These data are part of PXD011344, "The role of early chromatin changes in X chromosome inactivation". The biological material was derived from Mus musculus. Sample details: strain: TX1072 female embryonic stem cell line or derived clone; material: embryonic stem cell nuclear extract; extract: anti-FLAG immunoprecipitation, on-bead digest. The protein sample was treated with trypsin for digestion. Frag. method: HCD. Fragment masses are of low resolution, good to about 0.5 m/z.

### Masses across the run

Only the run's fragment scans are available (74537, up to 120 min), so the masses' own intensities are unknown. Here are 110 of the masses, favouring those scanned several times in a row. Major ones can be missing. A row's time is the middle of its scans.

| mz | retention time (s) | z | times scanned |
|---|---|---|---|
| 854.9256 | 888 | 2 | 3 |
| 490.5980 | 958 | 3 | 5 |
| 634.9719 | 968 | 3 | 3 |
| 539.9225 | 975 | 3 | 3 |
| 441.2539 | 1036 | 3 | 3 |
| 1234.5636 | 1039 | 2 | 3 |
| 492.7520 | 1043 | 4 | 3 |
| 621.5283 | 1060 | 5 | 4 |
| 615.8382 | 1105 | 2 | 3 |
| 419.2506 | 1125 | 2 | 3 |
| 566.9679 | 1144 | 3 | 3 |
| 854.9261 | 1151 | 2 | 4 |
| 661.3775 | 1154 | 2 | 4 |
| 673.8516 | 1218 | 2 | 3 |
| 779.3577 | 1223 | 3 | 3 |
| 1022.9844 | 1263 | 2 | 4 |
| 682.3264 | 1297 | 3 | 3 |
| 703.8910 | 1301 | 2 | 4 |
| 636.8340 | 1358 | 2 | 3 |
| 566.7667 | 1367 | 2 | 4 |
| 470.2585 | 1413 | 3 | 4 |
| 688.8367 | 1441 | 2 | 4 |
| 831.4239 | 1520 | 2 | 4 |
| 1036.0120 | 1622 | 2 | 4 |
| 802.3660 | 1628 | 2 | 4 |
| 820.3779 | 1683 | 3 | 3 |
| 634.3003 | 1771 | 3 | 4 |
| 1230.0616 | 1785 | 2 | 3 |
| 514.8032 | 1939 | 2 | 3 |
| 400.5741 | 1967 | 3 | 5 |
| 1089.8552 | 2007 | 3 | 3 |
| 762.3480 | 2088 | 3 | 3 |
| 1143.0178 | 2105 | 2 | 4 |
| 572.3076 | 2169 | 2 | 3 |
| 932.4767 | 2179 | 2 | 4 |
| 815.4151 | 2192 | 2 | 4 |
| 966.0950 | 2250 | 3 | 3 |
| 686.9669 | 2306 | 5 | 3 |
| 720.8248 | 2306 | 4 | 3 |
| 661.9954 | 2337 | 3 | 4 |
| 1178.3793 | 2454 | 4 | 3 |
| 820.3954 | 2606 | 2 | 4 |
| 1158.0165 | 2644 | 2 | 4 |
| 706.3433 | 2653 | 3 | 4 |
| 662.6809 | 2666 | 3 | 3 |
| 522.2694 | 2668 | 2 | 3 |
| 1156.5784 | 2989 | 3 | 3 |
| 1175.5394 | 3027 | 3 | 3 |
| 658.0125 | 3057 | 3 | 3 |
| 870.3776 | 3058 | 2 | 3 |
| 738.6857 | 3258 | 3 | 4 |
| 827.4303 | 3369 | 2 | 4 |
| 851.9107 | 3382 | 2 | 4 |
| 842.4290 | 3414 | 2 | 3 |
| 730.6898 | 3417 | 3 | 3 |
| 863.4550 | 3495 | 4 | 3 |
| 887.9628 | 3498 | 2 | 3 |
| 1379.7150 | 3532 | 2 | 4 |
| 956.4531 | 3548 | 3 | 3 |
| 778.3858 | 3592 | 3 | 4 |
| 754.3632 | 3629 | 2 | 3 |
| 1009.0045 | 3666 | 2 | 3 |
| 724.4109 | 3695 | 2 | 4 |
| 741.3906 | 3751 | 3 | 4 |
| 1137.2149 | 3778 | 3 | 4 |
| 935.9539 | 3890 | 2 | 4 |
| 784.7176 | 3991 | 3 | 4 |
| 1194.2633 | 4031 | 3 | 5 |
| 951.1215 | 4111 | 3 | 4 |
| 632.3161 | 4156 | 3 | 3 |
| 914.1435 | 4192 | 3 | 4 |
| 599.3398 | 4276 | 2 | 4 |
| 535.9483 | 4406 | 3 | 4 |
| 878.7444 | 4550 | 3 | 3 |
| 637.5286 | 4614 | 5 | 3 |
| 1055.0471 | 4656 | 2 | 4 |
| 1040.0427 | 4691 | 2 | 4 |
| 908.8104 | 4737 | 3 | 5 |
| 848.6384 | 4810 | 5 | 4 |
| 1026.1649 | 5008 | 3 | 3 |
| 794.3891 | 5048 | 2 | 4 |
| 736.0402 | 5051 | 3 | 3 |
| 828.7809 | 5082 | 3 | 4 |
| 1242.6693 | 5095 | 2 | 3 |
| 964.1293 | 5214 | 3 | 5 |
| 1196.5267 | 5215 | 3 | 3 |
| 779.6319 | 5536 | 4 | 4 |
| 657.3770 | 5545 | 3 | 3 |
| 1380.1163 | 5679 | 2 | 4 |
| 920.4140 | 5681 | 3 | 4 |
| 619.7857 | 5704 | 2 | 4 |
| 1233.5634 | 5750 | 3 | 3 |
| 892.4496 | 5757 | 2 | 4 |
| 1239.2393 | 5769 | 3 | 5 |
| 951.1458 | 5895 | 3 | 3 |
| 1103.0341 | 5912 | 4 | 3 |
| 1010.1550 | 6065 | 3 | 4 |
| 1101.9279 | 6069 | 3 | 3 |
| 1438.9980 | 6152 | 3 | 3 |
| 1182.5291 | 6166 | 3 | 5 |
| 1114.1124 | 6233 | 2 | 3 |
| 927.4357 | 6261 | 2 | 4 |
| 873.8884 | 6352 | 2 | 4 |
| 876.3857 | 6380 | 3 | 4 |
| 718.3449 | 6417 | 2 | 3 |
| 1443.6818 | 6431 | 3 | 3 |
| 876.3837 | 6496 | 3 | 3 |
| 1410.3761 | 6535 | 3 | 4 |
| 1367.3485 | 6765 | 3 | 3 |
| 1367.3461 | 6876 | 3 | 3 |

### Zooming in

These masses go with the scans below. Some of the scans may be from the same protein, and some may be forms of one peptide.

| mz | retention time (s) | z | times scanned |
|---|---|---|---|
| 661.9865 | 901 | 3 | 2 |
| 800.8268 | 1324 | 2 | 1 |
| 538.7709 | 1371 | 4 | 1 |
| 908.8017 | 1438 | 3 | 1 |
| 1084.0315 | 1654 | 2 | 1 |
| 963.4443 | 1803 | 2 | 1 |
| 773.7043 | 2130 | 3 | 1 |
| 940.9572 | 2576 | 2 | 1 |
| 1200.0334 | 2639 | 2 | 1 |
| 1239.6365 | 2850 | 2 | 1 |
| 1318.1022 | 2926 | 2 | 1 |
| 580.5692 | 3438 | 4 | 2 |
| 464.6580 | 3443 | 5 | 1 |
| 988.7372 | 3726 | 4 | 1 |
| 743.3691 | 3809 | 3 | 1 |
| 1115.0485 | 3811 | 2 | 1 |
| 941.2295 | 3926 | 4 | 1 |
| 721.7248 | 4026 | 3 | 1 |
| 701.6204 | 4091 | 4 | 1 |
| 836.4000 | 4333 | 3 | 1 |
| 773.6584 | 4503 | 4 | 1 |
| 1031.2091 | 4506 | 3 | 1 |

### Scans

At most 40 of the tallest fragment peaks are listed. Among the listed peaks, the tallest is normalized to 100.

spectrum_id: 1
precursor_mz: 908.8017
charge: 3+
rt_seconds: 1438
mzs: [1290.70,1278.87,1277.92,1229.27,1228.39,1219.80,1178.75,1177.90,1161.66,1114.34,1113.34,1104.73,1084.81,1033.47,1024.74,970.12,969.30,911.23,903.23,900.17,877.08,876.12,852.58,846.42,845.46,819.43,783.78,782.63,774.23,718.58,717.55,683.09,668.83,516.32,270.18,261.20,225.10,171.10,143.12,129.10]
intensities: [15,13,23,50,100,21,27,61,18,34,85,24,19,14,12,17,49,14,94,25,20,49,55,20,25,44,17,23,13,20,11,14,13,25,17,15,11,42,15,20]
Candidate peptides:
* VAVTEGCQPSRVHAQGPGLKEAFTNK - near certain
Marked peaks: 1228.39: y23^2+, 903.23: precursor-H2O^3+, 1113.34: y21^2+, 1177.90: y22^2+, 852.58: y24^3+, 876.12: y25^3+, 969.30: y18^2+, 819.43: y23^3+, 171.10: b2, 1104.73: y10, 782.63: b15^2+, 1277.92: y24^2+, 718.58: b14^2+, 129.10: y1-H2O, 1084.81: y20^2+, 1161.66: y11, 270.18: b3, 261.20: y2, 143.12: a2, 1033.47: y19^2+, 683.09: b13^2+

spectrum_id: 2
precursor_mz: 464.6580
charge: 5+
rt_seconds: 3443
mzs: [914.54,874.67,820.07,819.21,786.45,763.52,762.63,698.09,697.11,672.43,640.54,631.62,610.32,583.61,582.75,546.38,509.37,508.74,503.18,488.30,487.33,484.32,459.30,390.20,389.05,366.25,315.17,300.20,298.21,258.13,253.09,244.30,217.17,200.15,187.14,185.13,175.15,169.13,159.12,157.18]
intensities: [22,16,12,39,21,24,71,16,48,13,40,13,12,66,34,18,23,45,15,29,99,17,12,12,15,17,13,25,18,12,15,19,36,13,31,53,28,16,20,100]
Candidate peptides:
* ALLADAQIMLDHLKNNAPSKR - near certain
Marked peaks: 157.18: a2 or y1-H2O, 487.33: y4, 762.63: y13^2+, 185.13: b2, 697.11: y12^2+, 508.74: y13^3+, 640.54: y11^2+, 819.21: y14^2+, 582.75: y10^2+, 488.30: y4 iso1, 175.15: y1, 914.54: y8, 786.45: y7, 244.30: y4^2+, 546.38: y14^3+, 298.21: b3, 484.32: b5, 389.05: y10^3+, 672.43: y6

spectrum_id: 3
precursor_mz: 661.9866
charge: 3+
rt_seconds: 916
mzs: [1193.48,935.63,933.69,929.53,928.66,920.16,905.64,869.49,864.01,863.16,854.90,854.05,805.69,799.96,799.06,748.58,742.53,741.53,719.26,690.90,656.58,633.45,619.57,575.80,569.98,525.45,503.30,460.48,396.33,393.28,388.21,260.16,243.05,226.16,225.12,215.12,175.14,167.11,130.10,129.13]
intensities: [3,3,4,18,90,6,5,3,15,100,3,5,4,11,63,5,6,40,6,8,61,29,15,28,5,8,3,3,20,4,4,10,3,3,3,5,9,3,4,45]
Candidate peptides:
* KMDQPSGRSFMQVLCEK - very likely
Marked peaks: 863.16: y15^2+, 928.66: y16^2+, 129.13: y1-H2O, 741.53: y13^2+, 633.45: b11^2+, 575.80: y15^3+, 619.57: y16^3+, 260.16: b2, 719.26: y6, 854.05: y15-H2O^2+, 805.69: y14^2+, 503.30: b4

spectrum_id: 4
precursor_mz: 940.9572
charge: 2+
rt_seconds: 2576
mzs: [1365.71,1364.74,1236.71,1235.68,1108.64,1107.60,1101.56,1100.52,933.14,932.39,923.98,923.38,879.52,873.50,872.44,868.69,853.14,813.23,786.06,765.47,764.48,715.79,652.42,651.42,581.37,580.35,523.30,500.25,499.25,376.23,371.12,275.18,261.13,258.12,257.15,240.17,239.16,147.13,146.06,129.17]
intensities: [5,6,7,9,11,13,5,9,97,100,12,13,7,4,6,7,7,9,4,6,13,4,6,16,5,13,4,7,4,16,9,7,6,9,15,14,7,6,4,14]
Candidate peptides:
* QQMEEKDLDIAGFTQK - near certain
Marked peaks: 932.39: precursor-H2O^2+, 376.23: y3, 651.42: y6, 257.15: b2, 240.17: b2-NH3, 129.17: y1-H2O, 764.48: y7, 1107.60: y10, 580.35: y5, 1108.64: y10 iso1, 1100.52: b9-NH3, 813.23: y14^2+, 1235.68: y11, 371.12: b3-NH3, 879.52: y8, 500.25: b4-NH3, 275.18: y2, 239.16: b2-H2O, 1236.71: y11 iso1, 652.42: y6 iso1, 872.44: b7-NH3, 765.47: y7 iso1, 1364.74: y12, 147.13: y1, 1365.71: y12 iso1, 1101.56: b9-NH3 iso1, 581.37: y5 iso1, 873.50: b7-NH3 iso1, 499.25: b4-H2O, 523.30: y4

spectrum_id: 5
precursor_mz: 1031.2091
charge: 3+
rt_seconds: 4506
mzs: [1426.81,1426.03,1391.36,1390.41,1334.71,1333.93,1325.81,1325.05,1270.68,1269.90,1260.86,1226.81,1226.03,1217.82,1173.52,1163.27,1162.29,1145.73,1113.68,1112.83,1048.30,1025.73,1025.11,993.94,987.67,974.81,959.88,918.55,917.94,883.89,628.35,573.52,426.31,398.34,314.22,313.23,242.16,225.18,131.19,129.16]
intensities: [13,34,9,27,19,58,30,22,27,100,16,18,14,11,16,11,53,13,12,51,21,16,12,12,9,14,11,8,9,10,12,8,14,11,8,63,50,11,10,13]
Candidate peptides:
* LQALQSQVEFLEQSMVDKSLVSRQEAK - very likely
Marked peaks: 1269.90: y22^2+, 313.23: b3, 1333.93: y23^2+, 1162.29: y20^2+, 1112.83: y19^2+, 242.16: b2, 1426.03: y25^2+, 1390.41: y24^2+, 1048.30: y18^2+, 1260.86: y11 or y22-H2O^2+, 426.31: b4, 1226.03: y21^2+, 974.81: y17^2+, 129.16: y1-H2O, 1145.73: y10, 993.94: y26^3+, 225.18: b2-NH3, 398.34: a4, 917.94: y16^2+, 573.52: y10^2+

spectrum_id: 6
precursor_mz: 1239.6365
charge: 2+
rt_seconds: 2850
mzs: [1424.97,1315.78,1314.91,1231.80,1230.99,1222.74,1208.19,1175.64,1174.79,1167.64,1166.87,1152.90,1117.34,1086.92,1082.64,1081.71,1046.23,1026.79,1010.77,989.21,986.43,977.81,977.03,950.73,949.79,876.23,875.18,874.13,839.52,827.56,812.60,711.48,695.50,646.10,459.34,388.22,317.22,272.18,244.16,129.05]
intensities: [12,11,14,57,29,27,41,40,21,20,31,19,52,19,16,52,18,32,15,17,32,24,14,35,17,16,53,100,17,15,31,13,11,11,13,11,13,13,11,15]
Candidate peptides:
* REIAQLKNQLEESEFTCAAAVK - very likely
Marked peaks: 1081.71: b9, 1117.34: b20^2+, 1026.79: y10, 1166.87: b21^2+ or a10, 1230.99: precursor-H2O^2+, 1152.90: y21-H2O^2+, 1046.23: b18^2+, 839.52: b7, 1082.64: b9 iso1, 129.05: a1 or y1-H2O, 1010.77: b17^2+, 711.48: b6, 317.22: y3, 459.34: y5, 388.22: y4

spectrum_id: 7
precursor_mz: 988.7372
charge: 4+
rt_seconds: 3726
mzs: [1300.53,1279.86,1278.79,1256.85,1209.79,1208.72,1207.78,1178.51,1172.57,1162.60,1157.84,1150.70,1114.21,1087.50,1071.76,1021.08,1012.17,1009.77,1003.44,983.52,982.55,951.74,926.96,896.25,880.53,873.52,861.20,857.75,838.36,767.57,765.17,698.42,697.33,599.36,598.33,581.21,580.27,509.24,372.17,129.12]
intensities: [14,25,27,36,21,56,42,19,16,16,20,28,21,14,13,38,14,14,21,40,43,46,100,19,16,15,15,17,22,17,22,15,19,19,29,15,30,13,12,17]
Candidate peptides:
* NQENVSHLSVSSASPTSSVASAAGSVTSSSLQKS(ph)PTLLR - toss-up
* NQENVSHLSVSSASPTSSVASAAGSVTSSS(ph)LQKSPTLLR - long shot
* NQENVSHLSVSSASPTSSVASAAGSVTSS(ph)SLQKSPTLLR - long shot
* NQENVSHLSVSSASPTSSVASAAGSVTS(ph)SSLQKSPTLLR - long shot
Same sequence; the site is what is uncertain.
Marked peaks for the first candidate: 1207.78: y25-H3PO4^2+ or y24^2+, 1021.08: y20^2+, 1256.85: y25^2+, 598.33: b11^2+, 1278.79: b27^2+, 838.36: y25^3+, 1114.21: y22^2+, 1157.84: y23^2+, 1178.51: b25^2+ or b11-NH3, 857.75: y17-H3PO4^2+, 1012.17: y20-H2O^2+, 1300.53: y26^2+, 372.17: b3

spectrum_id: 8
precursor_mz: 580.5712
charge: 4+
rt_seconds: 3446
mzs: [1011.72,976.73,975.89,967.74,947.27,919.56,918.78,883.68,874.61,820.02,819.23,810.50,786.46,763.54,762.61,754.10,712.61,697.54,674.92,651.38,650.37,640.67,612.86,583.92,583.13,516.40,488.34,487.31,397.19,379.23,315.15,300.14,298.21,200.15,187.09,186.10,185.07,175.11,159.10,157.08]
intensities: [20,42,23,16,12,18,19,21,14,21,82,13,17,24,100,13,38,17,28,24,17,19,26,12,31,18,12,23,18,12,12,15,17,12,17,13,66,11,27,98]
Same neutral mass as scan 2, at another charge and at about the same time. The peaks in common include that scan's b3, y1, y4, y7, y10^2+, y11^2+, y13^2+ and y14^2+.
Candidate peptides:
* ALLADAQIMLDHLKNNAPSKR - near certain
Marked peaks: 762.61: y13^2+, 157.08: a2 or y1-H2O, 819.23: y14^2+, 185.07: b2, 712.61: y19^3+, 583.13: y10^2+, 674.92: y18^3+, 612.86: y16^3+, 651.38: y17^3+, 975.89: y17^2+, 487.31: y4, 1011.72: y18^2+, 918.78: y16^2+, 640.67: y11^2+, 298.21: b3, 786.46: y7, 175.11: y1

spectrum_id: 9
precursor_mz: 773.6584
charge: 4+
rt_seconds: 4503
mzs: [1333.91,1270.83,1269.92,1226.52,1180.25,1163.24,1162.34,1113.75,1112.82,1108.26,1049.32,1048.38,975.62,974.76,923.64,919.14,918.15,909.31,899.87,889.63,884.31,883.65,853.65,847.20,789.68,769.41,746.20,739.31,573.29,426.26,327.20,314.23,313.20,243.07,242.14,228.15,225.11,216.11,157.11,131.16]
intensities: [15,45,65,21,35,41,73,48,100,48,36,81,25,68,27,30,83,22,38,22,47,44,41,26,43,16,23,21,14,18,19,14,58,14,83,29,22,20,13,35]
Same neutral mass as scan 5, at another charge and at about the same time. Recurring here: scan 5's y16^2+, y17^2+, y18^2+, y19^2+, y20^2+, y21^2+, y22^2+ and y23^2+.
Candidate peptides:
* LQALQSQVEFLEQSMVDKSLVSRQEAK - near certain
Marked peaks: 1112.82: y19^2+, 242.14: b2, 918.15: y16^2+, 1048.38: y18^2+, 1162.34: y20^2+, 974.76: y17^2+, 1269.92: y22^2+, 313.20: b3, 789.68: y14^2+, 853.65: y15^2+, 847.20: y22^3+, 746.20: y13^2+, 889.63: y23^3+, 225.11: b2-NH3, 909.31: y16-H2O^2+ or y16-NH3^2+, 1226.52: y21^2+, 426.26: b4, 1333.91: y23^2+, 573.29: y10^2+ or b10^2+, 157.11: b3^2+

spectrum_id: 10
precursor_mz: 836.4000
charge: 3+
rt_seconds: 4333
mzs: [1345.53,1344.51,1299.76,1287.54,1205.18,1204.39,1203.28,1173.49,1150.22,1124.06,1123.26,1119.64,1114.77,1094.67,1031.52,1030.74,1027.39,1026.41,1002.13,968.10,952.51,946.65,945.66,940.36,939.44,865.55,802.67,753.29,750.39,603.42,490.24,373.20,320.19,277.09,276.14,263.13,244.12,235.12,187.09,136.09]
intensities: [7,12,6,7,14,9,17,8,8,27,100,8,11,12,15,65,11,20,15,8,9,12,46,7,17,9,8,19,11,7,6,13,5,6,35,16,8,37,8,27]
Candidate peptides:
* VYGQGLSEGRTFEMSDFIVDTR - near certain
Marked peaks: 1123.26: y20^2+, 1030.74: y18^2+, 945.66: y16^2+, 235.12: a2, 276.14: y2, 136.09: immonium Y, 263.13: b2, 1002.13: y17^2+, 373.20: y3-H2O, 1094.67: y19^2+, 750.39: y6, 952.51: y8, 865.55: y7, 603.42: y5, 490.24: y4, 320.19: b3

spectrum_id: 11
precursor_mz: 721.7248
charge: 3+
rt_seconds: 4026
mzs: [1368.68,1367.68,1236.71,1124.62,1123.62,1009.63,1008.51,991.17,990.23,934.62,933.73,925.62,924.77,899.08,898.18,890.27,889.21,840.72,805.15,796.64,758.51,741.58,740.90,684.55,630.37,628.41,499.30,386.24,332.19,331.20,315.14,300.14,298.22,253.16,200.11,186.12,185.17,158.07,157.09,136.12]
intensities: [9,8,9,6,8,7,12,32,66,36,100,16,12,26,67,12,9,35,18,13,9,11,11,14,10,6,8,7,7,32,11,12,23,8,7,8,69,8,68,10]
Against scan 2, this peptide measures about 156.10 Da lighter. Recurring here: scan 2's b2 and b3. Moved by the same mass, divided by the ion's charge: scan 2's y4 to 331.20 (y3 here), y7 to 630.37 (y6 here), y8 to 758.51 (y7 here), y13^2+ to 684.55 (y12^2+ here), y14^2+ to 740.90 (y13^2+ here).
Candidate peptides:
* ALLADAQIMLDHLKNNAPSK - near certain
Marked peaks: 933.73: y17^2+, 185.17: b2, 157.09: a2, 898.18: y16^2+, 990.23: y18^2+, 840.72: y15^2+, 331.20: y3, 298.22: b3, 805.15: y14^2+, 684.55: y12^2+, 796.64: b8 or y14-NH3^2+, 1008.51: y9, 740.90: y13^2+, 630.37: y6, 758.51: y7, 889.21: y16-H2O^2+, 1236.71: y11, 499.30: y5-NH3, 1123.62: y10, 1367.68: y12, 1009.63: y9 iso1, 1124.62: y10 iso1

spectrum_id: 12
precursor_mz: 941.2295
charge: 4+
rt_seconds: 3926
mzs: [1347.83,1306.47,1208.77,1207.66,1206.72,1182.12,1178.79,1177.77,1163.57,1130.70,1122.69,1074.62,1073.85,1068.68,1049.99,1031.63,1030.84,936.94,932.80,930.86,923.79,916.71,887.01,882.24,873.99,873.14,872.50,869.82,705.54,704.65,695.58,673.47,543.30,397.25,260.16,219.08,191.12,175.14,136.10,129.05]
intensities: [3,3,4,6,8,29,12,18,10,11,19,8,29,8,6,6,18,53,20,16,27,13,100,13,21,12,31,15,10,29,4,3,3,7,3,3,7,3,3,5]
Candidate peptides:
* AFGPGIEGKDVFREATTDFTVDSRPLTQVGGDHIK with an M+1 precursor - very likely
Marked peaks: 704.65: y13^2+, 1073.85: y29^3+, 1030.84: y28^3+, 1177.77: b22^2+, 1130.70: y31^3+, 397.25: y3, 191.12: a2, 129.05: y1-H2O, 543.30: b6, 219.08: b2, 1347.83: b25^2+, 260.16: y2

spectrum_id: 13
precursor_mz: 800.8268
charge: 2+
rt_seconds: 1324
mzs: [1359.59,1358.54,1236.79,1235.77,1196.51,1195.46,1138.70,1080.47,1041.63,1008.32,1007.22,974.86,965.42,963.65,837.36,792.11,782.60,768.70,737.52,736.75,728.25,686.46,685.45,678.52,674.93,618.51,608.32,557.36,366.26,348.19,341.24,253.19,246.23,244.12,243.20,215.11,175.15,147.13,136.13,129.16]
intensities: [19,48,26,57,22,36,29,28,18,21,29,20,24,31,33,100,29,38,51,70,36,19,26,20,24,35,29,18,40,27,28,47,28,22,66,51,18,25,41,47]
Candidate peptides:
* IEYDDQNDGSCDVK - near certain
Marked peaks: 792.11: precursor-H2O^2+, 243.20: b2, 215.11: a2, 1358.54: y12, 129.16: y1-H2O, 136.13: immonium Y, 1195.46: y11, 837.36: y8, 608.32: y6, 246.23: y2, 1080.47: y10, 147.13: y1, 965.42: y9, 1196.51: y11 iso1, 1359.59: y12 iso1

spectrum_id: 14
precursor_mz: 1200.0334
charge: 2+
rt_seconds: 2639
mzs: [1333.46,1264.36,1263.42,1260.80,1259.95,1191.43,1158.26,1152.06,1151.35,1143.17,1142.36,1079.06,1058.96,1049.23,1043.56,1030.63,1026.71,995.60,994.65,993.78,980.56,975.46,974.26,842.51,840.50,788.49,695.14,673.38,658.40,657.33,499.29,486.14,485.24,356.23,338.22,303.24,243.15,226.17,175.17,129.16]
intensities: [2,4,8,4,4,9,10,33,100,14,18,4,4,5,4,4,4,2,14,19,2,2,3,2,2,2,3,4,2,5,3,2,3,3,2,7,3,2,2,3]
Candidate peptides:
* NKLEGDSDVDS(ph)ELEDRVDGVK - toss-up
* NKLEGDS(ph)DVDSELEDRVDGVK - long shot
Same sequence; the site is what is uncertain.
Marked peaks for the first candidate: 1151.35: precursor-H3PO4^2+, 1142.36: b11-H3PO4, 303.24: y3, 657.33: b6, 1030.63: y9, 673.38: y6, 1079.06: y19^2+, 485.24: b4, 356.23: b3, 499.29: y5-H2O, 243.15: b2, 129.16: y1-H2O, 788.49: y7, 226.17: b2-NH3, 338.22: b3-H2O, 658.40: b6 iso1

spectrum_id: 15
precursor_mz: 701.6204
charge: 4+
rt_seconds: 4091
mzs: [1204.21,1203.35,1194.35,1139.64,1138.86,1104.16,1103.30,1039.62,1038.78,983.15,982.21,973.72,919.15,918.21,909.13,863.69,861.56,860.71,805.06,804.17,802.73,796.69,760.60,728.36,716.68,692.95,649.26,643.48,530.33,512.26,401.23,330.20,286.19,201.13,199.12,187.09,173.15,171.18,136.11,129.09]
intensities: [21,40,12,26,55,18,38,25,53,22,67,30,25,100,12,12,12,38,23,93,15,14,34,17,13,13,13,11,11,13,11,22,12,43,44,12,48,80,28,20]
Candidate peptides:
* VVSLEAELQDISSQESKDEASLAKVK - near certain
Marked peaks: 918.21: y17^2+, 804.17: y15^2+, 171.18: a2, 982.21: y18^2+, 1138.86: y21^2+, 1038.78: y19^2+, 199.12: b2, 1203.35: y22^2+, 860.71: y16^2+, 1103.30: y20^2+, 760.60: y14^2+, 129.09: y1-H2O, 728.36: b7, 802.73: y22^3+, 716.68: y7 or y13^2+, 692.95: y19^3+, 909.13: y17-H2O^2+, 286.19: b3

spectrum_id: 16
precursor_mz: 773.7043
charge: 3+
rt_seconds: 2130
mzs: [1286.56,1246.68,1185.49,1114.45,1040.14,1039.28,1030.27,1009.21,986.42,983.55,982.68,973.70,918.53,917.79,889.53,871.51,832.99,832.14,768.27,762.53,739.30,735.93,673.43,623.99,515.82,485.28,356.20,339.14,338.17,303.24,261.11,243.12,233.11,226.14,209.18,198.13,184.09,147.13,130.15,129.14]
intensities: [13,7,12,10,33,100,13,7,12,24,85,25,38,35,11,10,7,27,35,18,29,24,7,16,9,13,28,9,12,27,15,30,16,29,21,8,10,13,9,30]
Candidate peptides:
* NKLEGDSDVDSELEDRVDGVK - near certain
Marked peaks: 1039.28: y19^2+, 982.68: y18^2+, 917.79: y17^2+, 129.14: y1-H2O, 243.12: b2, 226.14: b2-NH3, 356.20: b3, 832.14: y15^2+, 303.24: y3, 735.93: y20^3+, 623.99: y11^2+, 147.13: y1, 485.28: b4, 338.17: b3-H2O, 889.53: y16^2+, 515.82: y9^2+, 1246.68: y11, 1009.21: b18^2+, 673.43: y6

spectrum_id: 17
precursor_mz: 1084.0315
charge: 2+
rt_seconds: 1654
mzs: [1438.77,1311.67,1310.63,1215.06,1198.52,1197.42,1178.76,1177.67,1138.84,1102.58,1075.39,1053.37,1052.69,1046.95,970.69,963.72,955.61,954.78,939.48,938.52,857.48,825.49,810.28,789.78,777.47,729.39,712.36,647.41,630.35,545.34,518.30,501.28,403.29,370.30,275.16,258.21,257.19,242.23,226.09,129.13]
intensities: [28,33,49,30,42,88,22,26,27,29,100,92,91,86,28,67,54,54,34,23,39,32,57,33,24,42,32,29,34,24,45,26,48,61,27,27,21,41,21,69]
Candidate peptides:
* LKQMEVQLEEEYEDKQK - near certain
Marked peaks: 1075.39: precursor-H2O^2+, 1197.42: y9, 129.13: y1-H2O, 963.72: y15^2+, 370.30: b3, 810.28: y6, 1310.63: y10, 403.29: y3, 518.30: y4, 1198.52: y9 iso1, 729.39: b6, 242.23: b2, 857.48: b7, 630.35: b5, 939.48: y7, 1311.67: y10 iso1, 825.49: b13^2+, 712.36: b6-NH3, 647.41: y5, 970.69: b8, 1438.77: y11, 258.21: y2-NH3, 275.16: y2, 501.28: b4, 257.19: y2-H2O

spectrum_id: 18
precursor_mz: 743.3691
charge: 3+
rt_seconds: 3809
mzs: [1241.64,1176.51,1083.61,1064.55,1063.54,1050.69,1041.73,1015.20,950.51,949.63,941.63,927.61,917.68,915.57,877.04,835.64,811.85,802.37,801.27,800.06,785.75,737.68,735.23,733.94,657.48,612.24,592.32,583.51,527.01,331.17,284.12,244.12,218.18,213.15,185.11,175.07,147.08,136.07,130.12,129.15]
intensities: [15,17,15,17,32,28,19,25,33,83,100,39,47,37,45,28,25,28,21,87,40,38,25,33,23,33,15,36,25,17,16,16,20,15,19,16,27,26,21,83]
Candidate peptides:
* KAMEVEMEDLHLQIDDIAK - near certain
Marked peaks: 129.15: y1-H2O, 949.63: y16^2+ or b16^2+, 737.68: precursor-H2O^3+, 915.57: y8, 583.51: y10^2+, 1063.54: b9, 1050.69: y18^2+, 802.37: y7, 835.64: y14^2+, 147.08: y1, 527.01: y9^2+, 1015.20: y17^2+, 657.48: b11^2+, 218.18: y2, 1041.73: b18^2+ or y18-H2O^2+, 1176.51: b10, 1064.55: b9 iso1, 331.17: y3 or b3

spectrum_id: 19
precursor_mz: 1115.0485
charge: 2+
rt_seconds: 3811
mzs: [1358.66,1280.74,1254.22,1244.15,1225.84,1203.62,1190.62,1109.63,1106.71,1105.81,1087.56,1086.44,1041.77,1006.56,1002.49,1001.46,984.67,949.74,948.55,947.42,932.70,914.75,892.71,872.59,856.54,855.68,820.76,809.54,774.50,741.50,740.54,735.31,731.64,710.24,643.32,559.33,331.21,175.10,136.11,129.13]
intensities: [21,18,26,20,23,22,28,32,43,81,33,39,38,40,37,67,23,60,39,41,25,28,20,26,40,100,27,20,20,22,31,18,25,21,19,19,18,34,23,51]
Candidate peptides: none found

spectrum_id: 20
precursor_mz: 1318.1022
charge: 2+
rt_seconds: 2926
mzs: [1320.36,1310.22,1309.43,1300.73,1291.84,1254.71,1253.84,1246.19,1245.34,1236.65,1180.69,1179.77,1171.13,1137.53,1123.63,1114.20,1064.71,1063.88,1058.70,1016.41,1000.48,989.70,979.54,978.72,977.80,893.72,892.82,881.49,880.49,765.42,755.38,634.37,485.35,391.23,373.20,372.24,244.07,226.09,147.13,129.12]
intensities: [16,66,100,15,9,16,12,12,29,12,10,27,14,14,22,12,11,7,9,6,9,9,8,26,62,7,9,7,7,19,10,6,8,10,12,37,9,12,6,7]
Candidate peptides:
* EKNEIQNRLEEDQEDMNELMK - near certain
Marked peaks: 1309.43: precursor-H2O^2+, 372.24: b3, 1179.77: b19^2+, 765.42: y6, 1254.71: b10, 1137.53: y9, 373.20: b3 iso1, 1236.65: b10-H2O, 1253.84: y20^2+, 391.23: y3, 1058.70: b17^2+, 880.49: y7, 129.12: y1-H2O, 634.37: y5, 147.13: y1

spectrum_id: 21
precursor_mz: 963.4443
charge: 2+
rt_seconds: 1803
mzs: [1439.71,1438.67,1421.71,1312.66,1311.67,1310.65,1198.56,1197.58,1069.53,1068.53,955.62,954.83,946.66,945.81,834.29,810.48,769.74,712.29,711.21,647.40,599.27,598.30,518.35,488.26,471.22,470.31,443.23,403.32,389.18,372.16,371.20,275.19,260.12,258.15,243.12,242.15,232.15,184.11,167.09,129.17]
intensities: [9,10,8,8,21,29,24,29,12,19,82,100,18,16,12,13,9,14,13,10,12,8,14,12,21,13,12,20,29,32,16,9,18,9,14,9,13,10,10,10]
Compared with scan 17, the neutral mass is about 241.17 Da lighter. Shared peaks include scan 17's y2, y3, y4, y5, y6, y9, y10 and y11. Shifted by that mass: scan 17's b4 to 260.12 (b2 here), b5 to 389.18 (b3 here), b6 to 488.26 (b4 here).
Candidate peptides:
* QMEVQLEEEYEDKQK - near certain
Marked peaks: 954.83: precursor-H2O^2+, 372.16: b3-NH3, 1310.65: y10, 1197.58: y9, 389.18: b3, 1198.56: y9 iso1, 471.22: b4-NH3, 1311.67: y10 iso1, 403.32: y3, 1068.53: y8, 260.12: b2, 371.20: b3-H2O, 712.29: b6-NH3, 243.12: b2-NH3, 518.35: y4, 470.31: b4-H2O or y7^2+, 232.15: a2, 810.48: y6, 1069.53: y8 iso1, 488.26: b4, 599.27: b5-NH3, 647.40: y5, 1438.67: y11, 129.17: y1-H2O, 769.74: y12^2+, 258.15: y2-NH3, 242.15: b2-H2O, 1439.71: y11 iso1, 275.19: y2, 598.30: b5-H2O, 1421.71: y11-NH3

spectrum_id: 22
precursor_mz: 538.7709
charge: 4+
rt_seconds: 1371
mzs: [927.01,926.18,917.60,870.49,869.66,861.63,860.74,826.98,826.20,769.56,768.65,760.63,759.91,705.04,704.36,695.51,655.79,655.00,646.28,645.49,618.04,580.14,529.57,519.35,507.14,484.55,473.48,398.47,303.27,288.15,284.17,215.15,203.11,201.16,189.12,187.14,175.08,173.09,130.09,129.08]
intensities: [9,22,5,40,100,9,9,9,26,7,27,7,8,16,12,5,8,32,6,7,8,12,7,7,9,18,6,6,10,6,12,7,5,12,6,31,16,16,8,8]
Candidate peptides:
* LSTLSDQVNQRDFESEKR - near certain
Marked peaks: 869.66: y14^2+, 655.00: y10^2+, 768.65: y12^2+, 826.20: y13^2+, 926.18: y15^2+, 173.09: a2, 175.08: y1, 704.36: y11^2+, 201.16: b2, 580.14: y14^3+, 284.17: b3-H2O, 303.27: y2, 519.35: y4, 398.47: y6^2+, 695.51: y11-H2O^2+

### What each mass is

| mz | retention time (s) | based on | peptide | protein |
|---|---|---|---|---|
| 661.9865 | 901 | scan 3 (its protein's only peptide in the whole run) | KMDQPSGRSFMQVLCEK | Tbcel (rests on one peptide) |
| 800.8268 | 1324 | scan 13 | IEYDDQNDGSCDVK | Flnb |
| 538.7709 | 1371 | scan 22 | LSTLSDQVNQRDFESEKR | Myo18a |
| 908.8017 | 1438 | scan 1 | VAVTEGCQPSRVHAQGPGLKEAFTNK | Flnb |
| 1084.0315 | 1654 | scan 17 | LKQMEVQLEEEYEDKQK | Myo18a |
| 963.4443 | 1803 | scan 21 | QMEVQLEEEYEDKQK | Myo18a |
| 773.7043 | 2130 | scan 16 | NKLEGDSDVDSELEDRVDGVK | Myo18a |
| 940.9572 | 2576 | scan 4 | QQMEEKDLDIAGFTQK | Myo18a |
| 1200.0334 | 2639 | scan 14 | NKLEGDSDVDS(ph)ELEDRVDGVK (site uncertain) | Myo18a |
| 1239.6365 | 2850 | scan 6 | REIAQLKNQLEESEFTCAAAVK | Myo18a |
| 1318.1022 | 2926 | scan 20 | EKNEIQNRLEEDQEDMNELMK | Myo18a |
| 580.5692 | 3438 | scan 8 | ALLADAQIMLDHLKNNAPSKR | Myo18a |
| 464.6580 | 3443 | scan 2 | ALLADAQIMLDHLKNNAPSKR | Myo18a |
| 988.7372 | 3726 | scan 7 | NQENVSHLSVSSASPTSSVASAAGSVTSSSLQKS(ph)PTLLR (uncertain) | Mllt10, if the peptide is right |
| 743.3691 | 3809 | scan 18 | KAMEVEMEDLHLQIDDIAK | Myo18a |
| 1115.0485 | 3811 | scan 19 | unlabelled | - |
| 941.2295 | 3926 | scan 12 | AFGPGIEGKDVFREATTDFTVDSRPLTQVGGDHIK with an M+1 precursor | Flnb |
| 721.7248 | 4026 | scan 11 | ALLADAQIMLDHLKNNAPSK | Myo18a |
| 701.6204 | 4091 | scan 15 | VVSLEAELQDISSQESKDEASLAKVK | Myo18a |
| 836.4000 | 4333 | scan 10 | VYGQGLSEGRTFEMSDFIVDTR | Flnb |
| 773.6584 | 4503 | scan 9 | LQALQSQVEFLEQSMVDKSLVSRQEAK | Myo18a |
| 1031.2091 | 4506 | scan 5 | LQALQSQVEFLEQSMVDKSLVSRQEAK | Myo18a |

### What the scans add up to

- Scans 1, 10, 12 and 13: 4 peptides of Filamin-B (Flnb, Q80X90). These scans cover residues 594-607, 1233-1267, 1320-1345 and 2007-2028 of its 2602 residues.
- Scans 2, 4, 5, 6, 8, 9, 11, 14, 15, 16, 17, 18, 20, 21 and 22: 12 peptides of Unconventional myosin-XVIIIa (Myo18a, Q9JMH9). These scans cover residues 1496-1537, 1604-1620, 1632-1649, 1659-1700, 1703-1721, 1736-1756, 1793-1819 and 1960-1980 of its 2050 residues.